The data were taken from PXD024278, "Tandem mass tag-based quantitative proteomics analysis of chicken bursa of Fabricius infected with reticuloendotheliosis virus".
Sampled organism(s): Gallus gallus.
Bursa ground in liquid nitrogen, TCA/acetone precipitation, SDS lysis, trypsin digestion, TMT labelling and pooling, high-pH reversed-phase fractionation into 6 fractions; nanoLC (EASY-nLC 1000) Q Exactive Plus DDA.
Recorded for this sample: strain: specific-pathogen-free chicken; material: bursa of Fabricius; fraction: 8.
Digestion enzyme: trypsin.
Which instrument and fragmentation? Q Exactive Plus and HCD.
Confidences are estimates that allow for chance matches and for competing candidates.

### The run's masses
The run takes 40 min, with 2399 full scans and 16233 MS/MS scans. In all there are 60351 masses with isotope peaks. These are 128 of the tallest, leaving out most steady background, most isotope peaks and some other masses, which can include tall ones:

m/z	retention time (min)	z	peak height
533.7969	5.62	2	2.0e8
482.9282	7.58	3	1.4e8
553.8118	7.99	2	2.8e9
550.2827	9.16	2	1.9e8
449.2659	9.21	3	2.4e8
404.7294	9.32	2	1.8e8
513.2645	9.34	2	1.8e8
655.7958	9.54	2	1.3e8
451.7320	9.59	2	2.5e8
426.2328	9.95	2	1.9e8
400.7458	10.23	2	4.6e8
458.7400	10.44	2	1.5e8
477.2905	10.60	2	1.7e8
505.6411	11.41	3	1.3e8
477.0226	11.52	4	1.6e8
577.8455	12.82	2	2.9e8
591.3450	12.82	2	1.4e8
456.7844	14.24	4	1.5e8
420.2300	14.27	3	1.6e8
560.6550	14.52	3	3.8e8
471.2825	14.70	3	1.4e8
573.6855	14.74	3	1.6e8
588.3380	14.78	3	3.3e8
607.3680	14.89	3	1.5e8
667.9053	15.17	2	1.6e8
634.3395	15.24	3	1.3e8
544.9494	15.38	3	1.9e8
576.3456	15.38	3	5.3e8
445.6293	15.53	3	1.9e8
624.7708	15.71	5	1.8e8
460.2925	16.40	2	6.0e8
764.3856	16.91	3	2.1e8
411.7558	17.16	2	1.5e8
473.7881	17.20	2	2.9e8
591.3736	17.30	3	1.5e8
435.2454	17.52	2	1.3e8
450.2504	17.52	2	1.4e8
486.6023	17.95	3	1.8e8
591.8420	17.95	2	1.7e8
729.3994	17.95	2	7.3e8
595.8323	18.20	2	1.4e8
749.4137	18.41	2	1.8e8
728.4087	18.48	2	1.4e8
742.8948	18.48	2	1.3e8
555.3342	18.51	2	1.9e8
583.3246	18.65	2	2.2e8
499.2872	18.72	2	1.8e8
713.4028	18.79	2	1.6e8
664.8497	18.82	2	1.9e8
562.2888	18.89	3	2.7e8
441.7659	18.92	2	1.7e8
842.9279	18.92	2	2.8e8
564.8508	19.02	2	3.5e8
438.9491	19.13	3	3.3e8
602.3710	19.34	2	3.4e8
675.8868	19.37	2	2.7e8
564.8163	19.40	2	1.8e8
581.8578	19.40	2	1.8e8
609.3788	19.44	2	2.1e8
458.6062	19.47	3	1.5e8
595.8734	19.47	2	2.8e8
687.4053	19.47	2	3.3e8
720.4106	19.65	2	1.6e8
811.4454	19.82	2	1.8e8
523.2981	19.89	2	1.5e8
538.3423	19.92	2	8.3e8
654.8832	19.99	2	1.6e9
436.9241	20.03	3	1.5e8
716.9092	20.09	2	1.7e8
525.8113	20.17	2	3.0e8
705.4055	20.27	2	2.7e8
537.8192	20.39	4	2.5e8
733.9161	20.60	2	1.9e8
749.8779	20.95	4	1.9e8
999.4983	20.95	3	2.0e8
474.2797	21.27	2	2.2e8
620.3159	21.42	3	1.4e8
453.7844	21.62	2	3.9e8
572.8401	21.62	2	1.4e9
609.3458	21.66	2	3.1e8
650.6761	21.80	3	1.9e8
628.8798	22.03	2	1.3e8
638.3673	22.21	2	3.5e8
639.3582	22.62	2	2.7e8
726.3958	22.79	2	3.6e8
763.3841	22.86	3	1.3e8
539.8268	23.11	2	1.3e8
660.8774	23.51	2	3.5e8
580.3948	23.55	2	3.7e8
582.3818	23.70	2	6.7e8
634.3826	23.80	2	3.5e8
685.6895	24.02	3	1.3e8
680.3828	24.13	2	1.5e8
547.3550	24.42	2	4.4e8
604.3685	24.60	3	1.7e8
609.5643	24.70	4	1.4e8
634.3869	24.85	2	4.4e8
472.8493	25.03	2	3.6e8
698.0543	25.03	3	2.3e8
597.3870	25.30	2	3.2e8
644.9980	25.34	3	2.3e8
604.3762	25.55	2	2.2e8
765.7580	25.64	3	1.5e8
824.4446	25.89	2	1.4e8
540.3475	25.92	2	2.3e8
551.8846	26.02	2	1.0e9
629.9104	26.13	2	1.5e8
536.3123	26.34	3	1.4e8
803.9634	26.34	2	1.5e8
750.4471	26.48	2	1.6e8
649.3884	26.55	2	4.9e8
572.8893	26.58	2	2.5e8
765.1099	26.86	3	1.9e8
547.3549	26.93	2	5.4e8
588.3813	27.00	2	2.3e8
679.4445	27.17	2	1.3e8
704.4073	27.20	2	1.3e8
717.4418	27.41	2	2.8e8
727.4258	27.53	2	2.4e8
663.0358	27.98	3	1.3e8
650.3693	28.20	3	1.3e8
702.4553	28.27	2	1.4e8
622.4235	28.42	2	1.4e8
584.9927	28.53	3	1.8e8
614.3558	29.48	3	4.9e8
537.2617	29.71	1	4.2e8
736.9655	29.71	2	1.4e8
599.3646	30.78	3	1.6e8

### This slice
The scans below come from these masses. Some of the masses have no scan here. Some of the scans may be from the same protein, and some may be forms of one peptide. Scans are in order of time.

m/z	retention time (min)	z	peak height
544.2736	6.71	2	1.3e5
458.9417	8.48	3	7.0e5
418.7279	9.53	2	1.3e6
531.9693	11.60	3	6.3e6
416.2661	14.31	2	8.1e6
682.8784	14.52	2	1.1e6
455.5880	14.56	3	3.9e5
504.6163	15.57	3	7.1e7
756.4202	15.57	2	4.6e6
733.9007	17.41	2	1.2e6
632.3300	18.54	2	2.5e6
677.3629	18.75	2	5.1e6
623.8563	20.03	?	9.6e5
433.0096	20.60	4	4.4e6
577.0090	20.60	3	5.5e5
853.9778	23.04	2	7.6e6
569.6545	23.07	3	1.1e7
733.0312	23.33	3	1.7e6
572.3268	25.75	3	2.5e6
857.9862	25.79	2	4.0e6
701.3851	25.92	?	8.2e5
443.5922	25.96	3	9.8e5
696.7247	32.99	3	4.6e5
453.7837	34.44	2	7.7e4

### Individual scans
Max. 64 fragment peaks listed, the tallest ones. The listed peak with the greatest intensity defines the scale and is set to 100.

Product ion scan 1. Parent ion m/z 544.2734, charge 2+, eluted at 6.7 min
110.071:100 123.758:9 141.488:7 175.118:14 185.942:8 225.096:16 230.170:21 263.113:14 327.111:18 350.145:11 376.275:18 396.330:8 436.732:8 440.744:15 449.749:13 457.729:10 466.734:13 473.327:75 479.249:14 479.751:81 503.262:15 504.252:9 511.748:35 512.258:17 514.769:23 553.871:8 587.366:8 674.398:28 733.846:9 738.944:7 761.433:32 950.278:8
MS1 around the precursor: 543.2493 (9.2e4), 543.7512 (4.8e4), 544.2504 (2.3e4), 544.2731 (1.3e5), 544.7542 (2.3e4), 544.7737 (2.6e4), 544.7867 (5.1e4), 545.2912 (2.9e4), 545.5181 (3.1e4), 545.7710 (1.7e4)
Proposed sequence: (ac)-M(ox)HSSNPK(tmt)
Match probability: 0.99
From: B-cell CLL/lymphoma 9 protein (BCL9, A0A1D5PQ44)
Interpreted peaks: {"110.071": "immonium H", "225.096": "internal HS", "230.170": "intact tag", "263.113": "b2-CH4SO", "327.111": "b2", "350.145": "b3-CH4SO", "376.275": "y1", "440.744": "y6-H2O++", "449.749": "y6++", "473.327": "y2", "587.366": "y3", "674.398": "y4", "761.433": "y5"}

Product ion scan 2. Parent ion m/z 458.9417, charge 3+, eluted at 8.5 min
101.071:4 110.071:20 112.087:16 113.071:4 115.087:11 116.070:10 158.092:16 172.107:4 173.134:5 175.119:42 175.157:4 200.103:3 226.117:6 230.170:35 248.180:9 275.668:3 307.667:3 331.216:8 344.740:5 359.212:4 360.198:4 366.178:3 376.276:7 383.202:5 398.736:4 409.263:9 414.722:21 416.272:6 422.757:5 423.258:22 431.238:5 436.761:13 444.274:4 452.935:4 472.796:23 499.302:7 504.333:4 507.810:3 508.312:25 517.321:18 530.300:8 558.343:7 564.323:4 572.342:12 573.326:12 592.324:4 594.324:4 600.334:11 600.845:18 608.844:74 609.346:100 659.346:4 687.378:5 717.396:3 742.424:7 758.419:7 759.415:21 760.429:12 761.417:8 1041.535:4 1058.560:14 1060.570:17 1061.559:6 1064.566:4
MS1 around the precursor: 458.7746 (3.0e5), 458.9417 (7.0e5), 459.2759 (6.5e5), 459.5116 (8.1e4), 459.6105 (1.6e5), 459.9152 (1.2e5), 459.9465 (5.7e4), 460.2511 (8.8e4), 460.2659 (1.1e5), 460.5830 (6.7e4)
Proposed sequence: (tmt)-EK(tmt)EVAQGR
Match probability: 0.99
From: NmrA-like family domain-containing protein 1 (NMRAL1, Q5ZID0)
Interpreted peaks: {"101.071": "immonium Q", "112.087": "immonium R-NH3", "158.092": "y1-NH3", "175.119": "y1", "230.170": "intact tag", "331.216": "a1", "359.212": "b1", "360.198": "y3", "423.258": "b3++", "431.238": "y4", "452.935": "prec-H2O+++", "472.796": "b4++", "499.302": "b5-H2O++", "508.312": "b5++", "530.300": "y5", "572.342": "b6++", "600.845": "b7++", "659.346": "y6"}

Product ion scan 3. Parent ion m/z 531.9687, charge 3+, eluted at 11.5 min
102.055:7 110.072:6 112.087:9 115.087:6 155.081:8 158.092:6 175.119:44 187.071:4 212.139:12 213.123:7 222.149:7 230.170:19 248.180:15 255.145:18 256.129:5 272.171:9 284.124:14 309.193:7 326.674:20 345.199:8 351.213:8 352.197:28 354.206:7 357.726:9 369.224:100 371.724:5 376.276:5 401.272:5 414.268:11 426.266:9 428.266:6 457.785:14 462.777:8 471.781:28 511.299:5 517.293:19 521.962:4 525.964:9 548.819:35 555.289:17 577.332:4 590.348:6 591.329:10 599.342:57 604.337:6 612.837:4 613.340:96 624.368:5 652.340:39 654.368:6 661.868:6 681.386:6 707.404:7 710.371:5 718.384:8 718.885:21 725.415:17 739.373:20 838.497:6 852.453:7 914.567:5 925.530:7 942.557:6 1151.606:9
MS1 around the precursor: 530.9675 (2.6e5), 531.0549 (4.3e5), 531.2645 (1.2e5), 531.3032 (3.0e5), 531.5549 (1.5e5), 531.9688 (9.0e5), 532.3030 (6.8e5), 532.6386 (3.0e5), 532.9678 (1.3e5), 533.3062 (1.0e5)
Proposed sequence: (tmt)-GRPTTLSPGEPPR
Match probability: 0.99
From: N-terminal amino-acid N(alpha)-acetyltransferase NatA (NAA10, A0A8V0X2S3)
Interpreted peaks: {"102.055": "immonium E", "112.087": "immonium R-NH3", "155.081": "internal PG", "158.092": "y1-NH3", "175.119": "y1", "187.071": "internal GE", "222.149": "b2++", "230.170": "intact tag", "255.145": "y2-NH3", "272.171": "y2", "284.124": "internal PGE", "326.674": "y6++", "351.213": "y3-H2O", "352.197": "y3-NH3", "369.224": "y3", "371.724": "b5++", "426.266": "b2-NH3", "428.266": "b6++", "462.777": "b7-H2O++", "471.781": "b7++", "511.299": "b8-H2O++", "525.964": "prec-H2O+++", "548.819": "b9++", "555.289": "y5", "604.337": "b10-H2O++", "613.340": "b10++", "624.368": "b4-NH3", "652.340": "y6", "661.868": "b11++", "725.415": "b5-NH3", "739.373": "y7", "838.497": "b6-NH3", "852.453": "y8", "914.567": "a7", "925.530": "b7-NH3", "942.557": "b7", "1151.606": "y11"}

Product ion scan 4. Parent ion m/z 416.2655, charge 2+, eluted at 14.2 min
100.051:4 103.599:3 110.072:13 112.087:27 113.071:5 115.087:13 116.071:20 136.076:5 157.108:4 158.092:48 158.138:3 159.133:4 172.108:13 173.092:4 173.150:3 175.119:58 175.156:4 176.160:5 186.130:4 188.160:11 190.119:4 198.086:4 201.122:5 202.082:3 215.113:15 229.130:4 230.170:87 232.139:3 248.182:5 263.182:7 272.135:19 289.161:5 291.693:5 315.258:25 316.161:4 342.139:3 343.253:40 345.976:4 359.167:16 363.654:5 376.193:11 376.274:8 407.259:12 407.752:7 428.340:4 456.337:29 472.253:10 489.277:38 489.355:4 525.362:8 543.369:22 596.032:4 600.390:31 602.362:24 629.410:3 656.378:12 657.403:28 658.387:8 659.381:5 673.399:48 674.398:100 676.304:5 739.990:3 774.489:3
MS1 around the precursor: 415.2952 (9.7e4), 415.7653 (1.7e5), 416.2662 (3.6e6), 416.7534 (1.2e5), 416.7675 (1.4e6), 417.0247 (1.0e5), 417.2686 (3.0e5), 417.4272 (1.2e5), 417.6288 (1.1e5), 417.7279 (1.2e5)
Proposed sequence: unknown

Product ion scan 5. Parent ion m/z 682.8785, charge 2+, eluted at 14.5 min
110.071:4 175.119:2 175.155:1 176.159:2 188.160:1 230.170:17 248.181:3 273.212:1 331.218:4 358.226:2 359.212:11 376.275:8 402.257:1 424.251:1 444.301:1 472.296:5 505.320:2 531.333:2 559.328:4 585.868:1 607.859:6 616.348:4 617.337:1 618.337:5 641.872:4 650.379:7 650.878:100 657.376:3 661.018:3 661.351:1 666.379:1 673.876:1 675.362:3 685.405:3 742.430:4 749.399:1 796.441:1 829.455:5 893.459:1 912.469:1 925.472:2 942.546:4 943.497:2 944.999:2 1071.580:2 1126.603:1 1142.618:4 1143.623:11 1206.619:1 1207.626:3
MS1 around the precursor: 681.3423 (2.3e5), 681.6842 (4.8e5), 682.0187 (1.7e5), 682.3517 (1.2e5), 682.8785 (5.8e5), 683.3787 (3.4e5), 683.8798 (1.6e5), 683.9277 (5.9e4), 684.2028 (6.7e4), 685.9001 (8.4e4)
Proposed sequence: (tmt)-ELSGPM(ox)EK(tmt)
Match probability: 0.99
From: Adenosylhomocysteinase like 2 (AHCYL2, A0A8V0XM35)
Interpreted peaks: {"230.170": "intact tag", "331.218": "a1", "359.212": "b1", "376.275": "y1", "444.301": "a2", "472.296": "b2", "505.320": "y2", "531.333": "a3", "559.328": "b3", "616.348": "b4", "650.878": "prec-CH4SO++", "673.876": "prec-H2O++", "685.405": "y4-CH4SO", "742.430": "y5-CH4SO", "749.399": "y4", "796.441": "b6-CH4SO", "829.455": "y6-CH4SO", "893.459": "y6", "942.546": "y7-CH4SO"}

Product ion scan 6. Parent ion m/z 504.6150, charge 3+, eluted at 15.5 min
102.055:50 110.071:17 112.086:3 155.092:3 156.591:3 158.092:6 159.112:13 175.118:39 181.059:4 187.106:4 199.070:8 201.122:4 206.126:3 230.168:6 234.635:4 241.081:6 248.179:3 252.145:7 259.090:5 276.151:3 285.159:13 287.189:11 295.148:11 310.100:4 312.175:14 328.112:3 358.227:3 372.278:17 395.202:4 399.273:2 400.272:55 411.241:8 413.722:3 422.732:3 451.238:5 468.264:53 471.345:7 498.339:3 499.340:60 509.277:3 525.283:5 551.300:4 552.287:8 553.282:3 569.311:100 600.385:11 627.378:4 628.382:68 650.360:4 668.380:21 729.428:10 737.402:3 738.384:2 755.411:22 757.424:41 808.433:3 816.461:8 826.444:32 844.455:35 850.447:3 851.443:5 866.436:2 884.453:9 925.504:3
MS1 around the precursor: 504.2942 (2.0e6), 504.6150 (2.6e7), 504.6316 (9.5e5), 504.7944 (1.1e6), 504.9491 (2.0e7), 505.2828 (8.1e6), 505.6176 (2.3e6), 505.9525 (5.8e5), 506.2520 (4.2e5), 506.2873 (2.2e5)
Proposed sequence: (tmt)-GIVEESVTGVHR
Match probability: 0.90
From: Adenosylhomocysteinase like 2 (AHCYL2, A0A8V0XM35)
Interpreted peaks: {"102.055": "immonium E", "110.071": "immonium H", "112.086": "immonium R-NH3", "156.591": "y2++", "158.092": "y1-NH3", "159.112": "internal SV-CO", "175.118": "y1", "187.106": "internal SV", "201.122": "internal VT", "206.126": "y3++", "230.168": "intact tag", "234.635": "y4++", "241.081": "internal EE-H2O", "259.090": "internal EE", "276.151": "y5-H2O++", "285.159": "y5++", "287.189": "b1", "295.148": "y2-NH3", "312.175": "y2", "372.278": "a2", "395.202": "internal TGVH", "400.272": "b2", "411.241": "y3", "451.238": "y4-NH3", "468.264": "y4", "471.345": "a3", "499.340": "b3", "551.300": "y5-H2O", "552.287": "y5-NH3", "569.311": "y5", "600.385": "a4", "628.382": "b4", "668.380": "y6", "729.428": "a5", "737.402": "y7-H2O", "738.384": "y7-NH3", "755.411": "y7", "757.424": "b5", "816.461": "a6", "826.444": "b6-H2O", "844.455": "b6", "866.436": "y8-H2O", "884.453": "y8", "925.504": "b7-H2O"}

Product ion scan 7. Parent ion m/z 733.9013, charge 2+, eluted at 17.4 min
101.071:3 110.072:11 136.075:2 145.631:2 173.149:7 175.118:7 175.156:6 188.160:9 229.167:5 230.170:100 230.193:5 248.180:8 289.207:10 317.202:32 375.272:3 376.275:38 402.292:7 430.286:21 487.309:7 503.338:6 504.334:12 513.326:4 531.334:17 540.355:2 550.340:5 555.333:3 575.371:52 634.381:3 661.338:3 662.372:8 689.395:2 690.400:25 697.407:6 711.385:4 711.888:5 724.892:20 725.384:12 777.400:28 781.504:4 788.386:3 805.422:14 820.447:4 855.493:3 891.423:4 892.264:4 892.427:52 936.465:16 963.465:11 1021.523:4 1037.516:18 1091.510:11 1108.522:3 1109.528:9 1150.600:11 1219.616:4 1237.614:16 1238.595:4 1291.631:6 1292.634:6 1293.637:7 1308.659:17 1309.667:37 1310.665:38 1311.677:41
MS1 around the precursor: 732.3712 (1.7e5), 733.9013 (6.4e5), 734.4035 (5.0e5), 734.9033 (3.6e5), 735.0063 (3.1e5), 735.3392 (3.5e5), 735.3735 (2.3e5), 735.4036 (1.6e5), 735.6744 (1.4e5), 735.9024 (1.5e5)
Proposed sequence: (tmt)-SLTMDDAQK(tmt)
Match probability: 0.99
From: LIM domain 7 (LMO7, A0A8V0X6E0)
Interpreted peaks: {"101.071": "immonium Q", "230.170": "intact tag", "289.207": "a1", "317.202": "b1", "376.275": "y1", "402.292": "a2", "430.286": "b2", "487.309": "y2-NH3", "503.338": "a3", "504.334": "y2", "513.326": "b3-H2O", "531.334": "b3", "575.371": "y3", "634.381": "a4", "662.372": "b4", "690.400": "y4", "724.892": "prec-H2O++", "725.384": "prec-NH3++", "777.400": "b5", "805.422": "y5", "892.427": "b6", "936.465": "y6", "963.465": "b7", "1037.516": "y7", "1150.600": "y8"}

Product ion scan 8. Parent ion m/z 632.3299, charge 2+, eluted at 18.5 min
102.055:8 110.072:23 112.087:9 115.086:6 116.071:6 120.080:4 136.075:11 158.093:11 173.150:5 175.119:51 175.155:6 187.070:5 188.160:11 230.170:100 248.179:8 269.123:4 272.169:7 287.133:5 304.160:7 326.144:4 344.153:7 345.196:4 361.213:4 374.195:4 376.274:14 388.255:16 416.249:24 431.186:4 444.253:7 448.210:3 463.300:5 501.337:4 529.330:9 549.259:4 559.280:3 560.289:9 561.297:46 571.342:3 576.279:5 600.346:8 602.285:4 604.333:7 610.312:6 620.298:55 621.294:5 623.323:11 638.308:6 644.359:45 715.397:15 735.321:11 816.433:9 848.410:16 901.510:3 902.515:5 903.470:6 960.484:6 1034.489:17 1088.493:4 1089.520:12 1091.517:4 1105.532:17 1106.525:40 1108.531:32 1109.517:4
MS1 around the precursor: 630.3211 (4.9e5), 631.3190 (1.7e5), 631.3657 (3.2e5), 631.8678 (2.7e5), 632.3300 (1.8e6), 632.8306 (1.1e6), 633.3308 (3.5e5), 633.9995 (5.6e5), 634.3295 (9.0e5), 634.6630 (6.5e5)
Proposed sequence: (tmt)-WIDATSGER
Match probability: 0.99
From: LIM domain 7 (LMO7, A0A8V0X6E0)
Interpreted peaks: {"102.055": "immonium E", "112.087": "immonium R-NH3", "158.093": "y1-NH3", "175.119": "y1", "187.070": "internal DA", "230.170": "intact tag", "287.133": "y2-NH3", "304.160": "y2", "344.153": "y3-NH3", "388.255": "a1", "416.249": "b1", "431.186": "y4-NH3", "448.210": "y4", "501.337": "a2", "529.330": "b2", "549.259": "y5", "602.285": "y6-H2O", "620.298": "y6", "623.323": "prec-H2O++", "644.359": "b3", "715.397": "b4", "735.321": "y7", "816.433": "b5", "848.410": "y8", "903.470": "b6", "960.484": "b7", "1089.520": "b8"}

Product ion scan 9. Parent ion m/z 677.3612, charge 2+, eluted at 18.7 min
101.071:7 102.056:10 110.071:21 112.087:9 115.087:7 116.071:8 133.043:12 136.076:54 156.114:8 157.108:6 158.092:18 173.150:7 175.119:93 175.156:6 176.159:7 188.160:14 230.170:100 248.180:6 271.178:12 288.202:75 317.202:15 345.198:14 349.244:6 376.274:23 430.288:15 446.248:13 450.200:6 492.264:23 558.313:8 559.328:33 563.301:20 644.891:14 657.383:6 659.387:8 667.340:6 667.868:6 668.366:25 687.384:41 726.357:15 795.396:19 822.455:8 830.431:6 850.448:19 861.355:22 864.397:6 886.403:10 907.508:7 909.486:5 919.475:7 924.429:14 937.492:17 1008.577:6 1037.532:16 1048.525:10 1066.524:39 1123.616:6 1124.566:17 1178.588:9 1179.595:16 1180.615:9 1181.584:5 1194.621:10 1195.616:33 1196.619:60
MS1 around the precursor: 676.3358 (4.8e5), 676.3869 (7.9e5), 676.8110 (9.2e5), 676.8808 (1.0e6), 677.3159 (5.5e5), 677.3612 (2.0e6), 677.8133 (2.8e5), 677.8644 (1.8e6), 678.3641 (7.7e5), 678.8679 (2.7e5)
Proposed sequence: (tmt)-SLEQYSELR
Match probability: 0.99
From: LIM domain 7 (LMO7, A0A8V0X6E0)
Interpreted peaks: {"101.071": "immonium Q", "102.056": "immonium E", "112.087": "immonium R-NH3", "136.076": "immonium Y", "157.108": "y1-H2O", "158.092": "y1-NH3", "175.119": "y1", "230.170": "intact tag", "271.178": "y2-NH3", "288.202": "y2", "317.202": "b1", "430.288": "b2", "559.328": "b3", "659.387": "a4", "667.340": "y5", "668.366": "prec-H2O++", "687.384": "b4", "795.396": "y6", "822.455": "a5", "850.448": "b5", "909.486": "a6", "919.475": "b6-H2O", "924.429": "y7", "937.492": "b6", "1037.532": "y8", "1048.525": "b7-H2O", "1066.524": "b7", "1179.595": "b8"}

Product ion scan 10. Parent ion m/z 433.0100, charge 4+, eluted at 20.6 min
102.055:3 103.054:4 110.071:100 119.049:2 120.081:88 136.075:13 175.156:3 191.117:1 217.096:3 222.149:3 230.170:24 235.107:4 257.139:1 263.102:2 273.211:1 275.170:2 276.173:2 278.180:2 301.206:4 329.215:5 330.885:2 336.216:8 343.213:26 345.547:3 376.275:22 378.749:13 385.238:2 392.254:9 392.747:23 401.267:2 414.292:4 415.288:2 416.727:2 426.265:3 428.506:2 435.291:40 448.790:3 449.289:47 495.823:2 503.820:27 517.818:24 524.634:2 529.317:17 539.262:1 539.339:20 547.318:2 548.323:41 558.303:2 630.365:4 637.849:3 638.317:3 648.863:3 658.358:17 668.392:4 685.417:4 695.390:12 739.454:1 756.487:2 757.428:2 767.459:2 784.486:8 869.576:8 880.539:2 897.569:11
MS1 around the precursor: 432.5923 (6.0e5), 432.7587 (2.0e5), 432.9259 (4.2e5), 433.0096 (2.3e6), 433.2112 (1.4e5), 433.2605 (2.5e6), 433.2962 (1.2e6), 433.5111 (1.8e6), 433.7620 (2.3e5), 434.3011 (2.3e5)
Proposed sequence: (tmt)-GRLEVLHFDGK(tmt)
Match probability: 0.99
From: NmrA-like family domain-containing protein 1 (NMRAL1, Q5ZID0)
Interpreted peaks: {"102.055": "immonium E", "110.071": "immonium H", "120.081": "immonium F", "222.149": "b2++", "230.170": "intact tag", "235.107": "internal FD-CO", "263.102": "internal FD", "343.213": "b4++", "345.547": "b7+++", "376.275": "y1", "392.747": "b5++", "415.288": "y2-H2O", "416.727": "y5++", "426.265": "b2-NH3", "428.506": "prec-H2O++++", "449.289": "b6++", "517.818": "b7++", "548.323": "y3", "648.863": "b9++", "668.392": "b4-NH3", "685.417": "b4", "695.390": "y4", "756.487": "a5", "767.459": "b5-NH3", "784.486": "b5", "869.576": "a6", "880.539": "b6-NH3", "897.569": "b6"}

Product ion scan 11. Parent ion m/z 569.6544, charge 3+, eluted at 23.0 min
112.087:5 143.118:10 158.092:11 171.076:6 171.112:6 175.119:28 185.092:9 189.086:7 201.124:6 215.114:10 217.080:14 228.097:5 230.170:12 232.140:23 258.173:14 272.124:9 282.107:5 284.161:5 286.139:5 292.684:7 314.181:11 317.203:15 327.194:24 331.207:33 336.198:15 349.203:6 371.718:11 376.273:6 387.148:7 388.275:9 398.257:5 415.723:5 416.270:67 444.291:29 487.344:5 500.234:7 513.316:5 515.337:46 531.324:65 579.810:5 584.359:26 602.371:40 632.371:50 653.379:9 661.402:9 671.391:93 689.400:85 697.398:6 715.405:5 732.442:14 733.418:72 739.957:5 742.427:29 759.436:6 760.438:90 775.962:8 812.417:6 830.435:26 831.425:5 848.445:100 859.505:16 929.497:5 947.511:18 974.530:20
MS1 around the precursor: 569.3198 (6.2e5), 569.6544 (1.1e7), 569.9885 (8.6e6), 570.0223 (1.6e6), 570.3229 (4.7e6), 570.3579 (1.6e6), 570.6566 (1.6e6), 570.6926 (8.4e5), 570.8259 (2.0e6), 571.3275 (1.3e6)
Proposed sequence: (tmt)-SVVSSAVDTTSLVGR
Match probability: 0.99
From: Peroxisomal multifunctional enzyme type 2 (HSD17B4, O42484)
Interpreted peaks: {"112.087": "immonium R-NH3", "143.118": "internal AV-CO", "158.092": "y1-NH3", "171.076": "internal TS-H2O", "171.112": "internal AV", "175.119": "y1", "189.086": "internal TS", "201.124": "internal SL", "215.114": "y2-NH3", "217.080": "internal DT", "230.170": "intact tag", "232.140": "y2", "286.139": "internal AVD", "314.181": "y3-NH3", "317.203": "b1", "331.207": "y3", "388.275": "a2", "398.257": "b2-H2O", "415.723": "y8-H2O++", "416.270": "b2", "444.291": "y4", "487.344": "a3", "513.316": "y5-H2O", "515.337": "b3", "531.324": "y5", "584.359": "b4-H2O", "602.371": "b4", "632.371": "y6", "661.402": "a5", "671.391": "b5-H2O", "689.400": "b5", "715.405": "y7-H2O", "732.442": "a6", "733.418": "y7", "742.427": "b6-H2O", "760.438": "b6", "830.435": "y8-H2O", "831.425": "y8-NH3", "848.445": "y8", "859.505": "b7", "929.497": "y9-H2O", "947.511": "y9", "974.530": "b8"}

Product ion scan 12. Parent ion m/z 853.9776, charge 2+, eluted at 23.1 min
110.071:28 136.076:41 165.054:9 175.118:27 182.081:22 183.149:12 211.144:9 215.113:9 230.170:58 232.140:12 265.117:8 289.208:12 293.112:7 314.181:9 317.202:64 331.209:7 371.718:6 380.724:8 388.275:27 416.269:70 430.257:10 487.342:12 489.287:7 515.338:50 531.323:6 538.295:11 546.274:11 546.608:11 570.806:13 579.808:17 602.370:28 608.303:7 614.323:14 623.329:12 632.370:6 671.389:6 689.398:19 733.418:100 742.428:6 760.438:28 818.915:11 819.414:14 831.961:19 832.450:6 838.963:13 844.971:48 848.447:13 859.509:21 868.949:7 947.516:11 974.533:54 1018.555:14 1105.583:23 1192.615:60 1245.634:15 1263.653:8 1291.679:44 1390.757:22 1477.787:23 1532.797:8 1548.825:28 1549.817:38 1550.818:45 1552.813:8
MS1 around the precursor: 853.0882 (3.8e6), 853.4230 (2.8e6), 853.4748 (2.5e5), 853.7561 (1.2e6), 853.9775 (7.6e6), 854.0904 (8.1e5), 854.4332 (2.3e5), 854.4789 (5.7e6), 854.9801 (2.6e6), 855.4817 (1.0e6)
The same neutral mass as scan 11, in a different charge state and at about the same time. The peaks in common include that scan's y1, y2, y3, y5, y6, y7, y8 and y9.
Proposed sequence: (tmt)-SVVSSAVDTTSLVGR
Match probability: 0.99
From: Peroxisomal multifunctional enzyme type 2 (HSD17B4, O42484)
Interpreted peaks: {"175.118": "y1", "215.113": "y2-NH3", "230.170": "intact tag", "232.140": "y2", "289.208": "a1", "314.181": "y3-NH3", "317.202": "b1", "331.209": "y3", "388.275": "a2", "416.269": "b2", "487.342": "a3", "515.338": "b3", "531.323": "y5", "602.370": "b4", "632.370": "y6", "671.389": "b5-H2O", "689.398": "b5", "733.418": "y7", "742.428": "b6-H2O", "760.438": "b6", "844.971": "prec-H2O++", "848.447": "y8", "859.509": "b7", "947.516": "y9", "974.533": "b8", "1018.555": "y10", "1105.583": "y11", "1192.615": "y12", "1263.653": "b11", "1291.679": "y13", "1390.757": "y14"}

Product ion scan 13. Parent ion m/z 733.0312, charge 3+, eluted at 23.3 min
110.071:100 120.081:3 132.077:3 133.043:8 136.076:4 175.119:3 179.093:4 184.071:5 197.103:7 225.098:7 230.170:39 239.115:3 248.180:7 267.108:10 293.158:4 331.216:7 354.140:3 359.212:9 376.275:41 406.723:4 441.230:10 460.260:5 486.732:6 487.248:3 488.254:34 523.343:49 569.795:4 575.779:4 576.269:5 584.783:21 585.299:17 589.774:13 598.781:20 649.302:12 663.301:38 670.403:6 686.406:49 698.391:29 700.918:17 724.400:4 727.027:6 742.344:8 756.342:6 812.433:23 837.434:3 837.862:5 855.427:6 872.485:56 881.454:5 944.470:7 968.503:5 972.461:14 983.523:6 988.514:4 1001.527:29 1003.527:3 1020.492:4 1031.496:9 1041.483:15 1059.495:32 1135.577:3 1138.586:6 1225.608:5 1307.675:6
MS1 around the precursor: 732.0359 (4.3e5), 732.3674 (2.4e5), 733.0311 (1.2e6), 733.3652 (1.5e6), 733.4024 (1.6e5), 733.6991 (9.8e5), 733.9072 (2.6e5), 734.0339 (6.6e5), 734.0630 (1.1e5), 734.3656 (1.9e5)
Proposed sequence: (tmt)-EEPINC(cam)SHEWYFK(tmt)
Match probability: 0.99
From: Ribosyldihydronicotinamide dehydrogenase [quinone] (NQO2, A0A8V0YD42)
Interpreted peaks: {"110.071": "immonium H", "120.081": "immonium F", "133.043": "immonium C(cam)", "136.076": "immonium Y", "197.103": "internal SH-CO", "225.098": "internal SH", "230.170": "intact tag", "239.115": "internal HE-CO", "267.108": "internal HE", "331.216": "a1", "354.140": "internal SHE", "359.212": "b1", "376.275": "y1", "460.260": "a2", "488.254": "b2", "523.343": "y2", "569.795": "y6++", "589.774": "b8-H2O++", "598.781": "b8++", "663.301": "b9++", "686.406": "y3", "698.391": "b4", "727.027": "prec-H2O+++", "756.342": "b10++", "812.433": "b5", "872.485": "y4", "944.470": "a6", "972.461": "b6", "983.523": "y5-H2O", "1001.527": "y5", "1031.496": "a7", "1041.483": "b7-H2O", "1059.495": "b7", "1138.586": "y6", "1225.608": "y7"}

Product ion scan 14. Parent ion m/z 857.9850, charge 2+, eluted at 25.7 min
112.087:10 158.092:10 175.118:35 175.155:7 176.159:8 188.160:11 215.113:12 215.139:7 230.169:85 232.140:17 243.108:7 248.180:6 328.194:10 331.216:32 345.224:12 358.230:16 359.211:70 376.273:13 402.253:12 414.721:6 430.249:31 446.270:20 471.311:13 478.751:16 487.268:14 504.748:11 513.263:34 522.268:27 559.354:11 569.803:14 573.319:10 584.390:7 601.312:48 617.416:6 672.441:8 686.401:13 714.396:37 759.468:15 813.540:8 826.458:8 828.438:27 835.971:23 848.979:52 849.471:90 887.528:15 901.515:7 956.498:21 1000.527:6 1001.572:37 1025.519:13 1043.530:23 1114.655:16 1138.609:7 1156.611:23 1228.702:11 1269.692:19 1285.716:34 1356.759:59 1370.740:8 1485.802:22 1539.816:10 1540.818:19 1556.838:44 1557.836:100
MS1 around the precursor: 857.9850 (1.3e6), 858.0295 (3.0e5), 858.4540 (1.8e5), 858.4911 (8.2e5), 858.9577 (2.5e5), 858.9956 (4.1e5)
Proposed sequence: (tmt)-EAGNINQSLLTLGR
Match probability: 0.99
From: Kinesin family member 11 (KIF11, A0A8V0ZCA0)
Interpreted peaks: {"112.087": "immonium R-NH3", "158.092": "y1-NH3", "175.118": "y1", "215.113": "y2-NH3", "215.139": "internal LT", "230.169": "intact tag", "232.140": "y2", "243.108": "internal NQ", "328.194": "y3-NH3", "331.216": "a1", "345.224": "y3", "359.211": "b1", "402.253": "a2", "430.249": "b2", "446.270": "y4", "487.268": "b3", "559.354": "y5", "573.319": "a4", "601.312": "b4", "672.441": "y6", "686.401": "a5", "714.396": "b5", "759.468": "y7", "828.438": "b6", "848.979": "prec-H2O++", "849.471": "prec-NH3++", "887.528": "y8", "956.498": "b7", "1001.572": "y9", "1025.519": "b8-H2O", "1043.530": "b8", "1114.655": "y10", "1138.609": "b9-H2O", "1156.611": "b9", "1228.702": "y11", "1269.692": "b10", "1285.716": "y12", "1356.759": "y13", "1370.740": "b11"}

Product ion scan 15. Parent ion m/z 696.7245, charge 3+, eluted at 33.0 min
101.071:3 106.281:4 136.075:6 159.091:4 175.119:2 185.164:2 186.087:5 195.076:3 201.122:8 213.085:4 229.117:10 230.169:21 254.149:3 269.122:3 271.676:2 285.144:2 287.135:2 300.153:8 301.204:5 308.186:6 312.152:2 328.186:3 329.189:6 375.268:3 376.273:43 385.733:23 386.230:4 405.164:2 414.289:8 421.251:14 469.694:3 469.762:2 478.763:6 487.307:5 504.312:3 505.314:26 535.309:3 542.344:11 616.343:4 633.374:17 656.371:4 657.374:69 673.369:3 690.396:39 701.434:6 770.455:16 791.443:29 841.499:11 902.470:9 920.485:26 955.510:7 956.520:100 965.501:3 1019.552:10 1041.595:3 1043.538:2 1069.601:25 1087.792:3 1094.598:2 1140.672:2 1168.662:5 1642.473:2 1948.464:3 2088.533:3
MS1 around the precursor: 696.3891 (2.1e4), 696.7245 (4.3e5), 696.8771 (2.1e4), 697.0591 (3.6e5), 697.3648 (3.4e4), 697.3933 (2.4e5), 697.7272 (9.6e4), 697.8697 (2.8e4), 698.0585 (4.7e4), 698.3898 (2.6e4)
Proposed sequence: (tmt)-ALQDLADLVETGQEK(tmt)
Match probability: 0.99
From: Uncharacterized protein (A0A8V0XM53)
Interpreted peaks: {"101.071": "immonium Q", "186.087": "internal GQ", "201.122": "internal DL-CO", "229.117": "internal DL", "230.169": "intact tag", "269.122": "internal TGQ-H2O", "287.135": "internal TGQ", "300.153": "internal DLA", "301.204": "b1", "308.186": "y3-H2O++", "328.186": "internal DLV", "376.273": "y1", "414.289": "b2", "487.307": "y2-H2O", "505.314": "y2", "542.344": "b3", "616.343": "y3-NH3", "633.374": "y3", "657.374": "b4", "673.369": "y4-NH3", "690.396": "y4", "770.455": "b5", "791.443": "y5", "841.499": "b6", "902.470": "y6-H2O", "920.485": "y6", "956.520": "b7", "1019.552": "y7", "1069.601": "b8", "1140.672": "a9", "1168.662": "b9"}

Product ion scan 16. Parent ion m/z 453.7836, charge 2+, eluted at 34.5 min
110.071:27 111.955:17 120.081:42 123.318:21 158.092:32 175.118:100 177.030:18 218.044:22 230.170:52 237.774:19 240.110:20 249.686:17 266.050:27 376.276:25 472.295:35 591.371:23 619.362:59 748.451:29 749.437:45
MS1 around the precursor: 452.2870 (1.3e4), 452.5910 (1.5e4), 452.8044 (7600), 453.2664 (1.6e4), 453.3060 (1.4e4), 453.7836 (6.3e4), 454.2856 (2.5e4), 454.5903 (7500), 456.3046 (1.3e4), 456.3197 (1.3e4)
Proposed sequence: unassigned

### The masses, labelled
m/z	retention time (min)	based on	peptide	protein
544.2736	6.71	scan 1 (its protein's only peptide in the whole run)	(ac)-M(ox)HSSNPK(tmt)	BCL9 (rests on one peptide)
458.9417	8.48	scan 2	(tmt)-EK(tmt)EVAQGR	NMRAL1
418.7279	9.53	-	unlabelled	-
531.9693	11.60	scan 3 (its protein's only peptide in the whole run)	(tmt)-GRPTTLSPGEPPR	NAA10 (rests on one peptide)
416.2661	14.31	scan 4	unlabelled	-
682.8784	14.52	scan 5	(tmt)-ELSGPM(ox)EK(tmt)	AHCYL2
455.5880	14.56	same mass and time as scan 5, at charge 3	(tmt)-ELSGPM(ox)EK(tmt)	AHCYL2
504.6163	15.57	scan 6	(tmt)-GIVEESVTGVHR	AHCYL2
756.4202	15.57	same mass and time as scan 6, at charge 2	(tmt)-GIVEESVTGVHR	AHCYL2
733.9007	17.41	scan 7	(tmt)-SLTMDDAQK(tmt)	LMO7
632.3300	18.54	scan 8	(tmt)-WIDATSGER	LMO7
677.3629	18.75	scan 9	(tmt)-SLEQYSELR	LMO7
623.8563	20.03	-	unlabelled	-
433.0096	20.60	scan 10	(tmt)-GRLEVLHFDGK(tmt)	NMRAL1
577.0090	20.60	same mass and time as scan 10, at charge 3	(tmt)-GRLEVLHFDGK(tmt)	NMRAL1
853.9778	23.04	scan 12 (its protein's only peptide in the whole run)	(tmt)-SVVSSAVDTTSLVGR	HSD17B4 (rests on one peptide)
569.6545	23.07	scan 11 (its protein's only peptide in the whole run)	(tmt)-SVVSSAVDTTSLVGR	HSD17B4 (rests on one peptide)
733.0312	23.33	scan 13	(tmt)-EEPINC(cam)SHEWYFK(tmt)	NQO2
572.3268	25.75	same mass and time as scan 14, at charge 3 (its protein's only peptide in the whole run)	(tmt)-EAGNINQSLLTLGR	KIF11 (rests on one peptide)
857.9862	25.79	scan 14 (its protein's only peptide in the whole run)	(tmt)-EAGNINQSLLTLGR	KIF11 (rests on one peptide)
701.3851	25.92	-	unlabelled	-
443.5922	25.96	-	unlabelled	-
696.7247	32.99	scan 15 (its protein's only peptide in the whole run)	(tmt)-ALQDLADLVETGQEK(tmt)	Uncharacterized protein (A0A8V0XM53) (rests on one peptide)
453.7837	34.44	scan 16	unlabelled	-

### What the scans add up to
- Scans 2 and 10: 2 peptides of NmrA-like family domain-containing protein 1 (NMRAL1, Q5ZID0). These scans cover residues 88-95 and 123-133 of its 296 residues.
- Scans 5 and 6: 2 peptides of Adenosylhomocysteinase like 2 (AHCYL2, A0A8V0XM35). These scans cover residues 14-21 and 321-332 of its 601 residues.
- Scans 7, 8 and 9: 3 peptides of LIM domain 7 (LMO7, A0A8V0X6E0). These scans cover residues 1068-1076, 1177-1185 and 1277-1285 of its 1849 residues.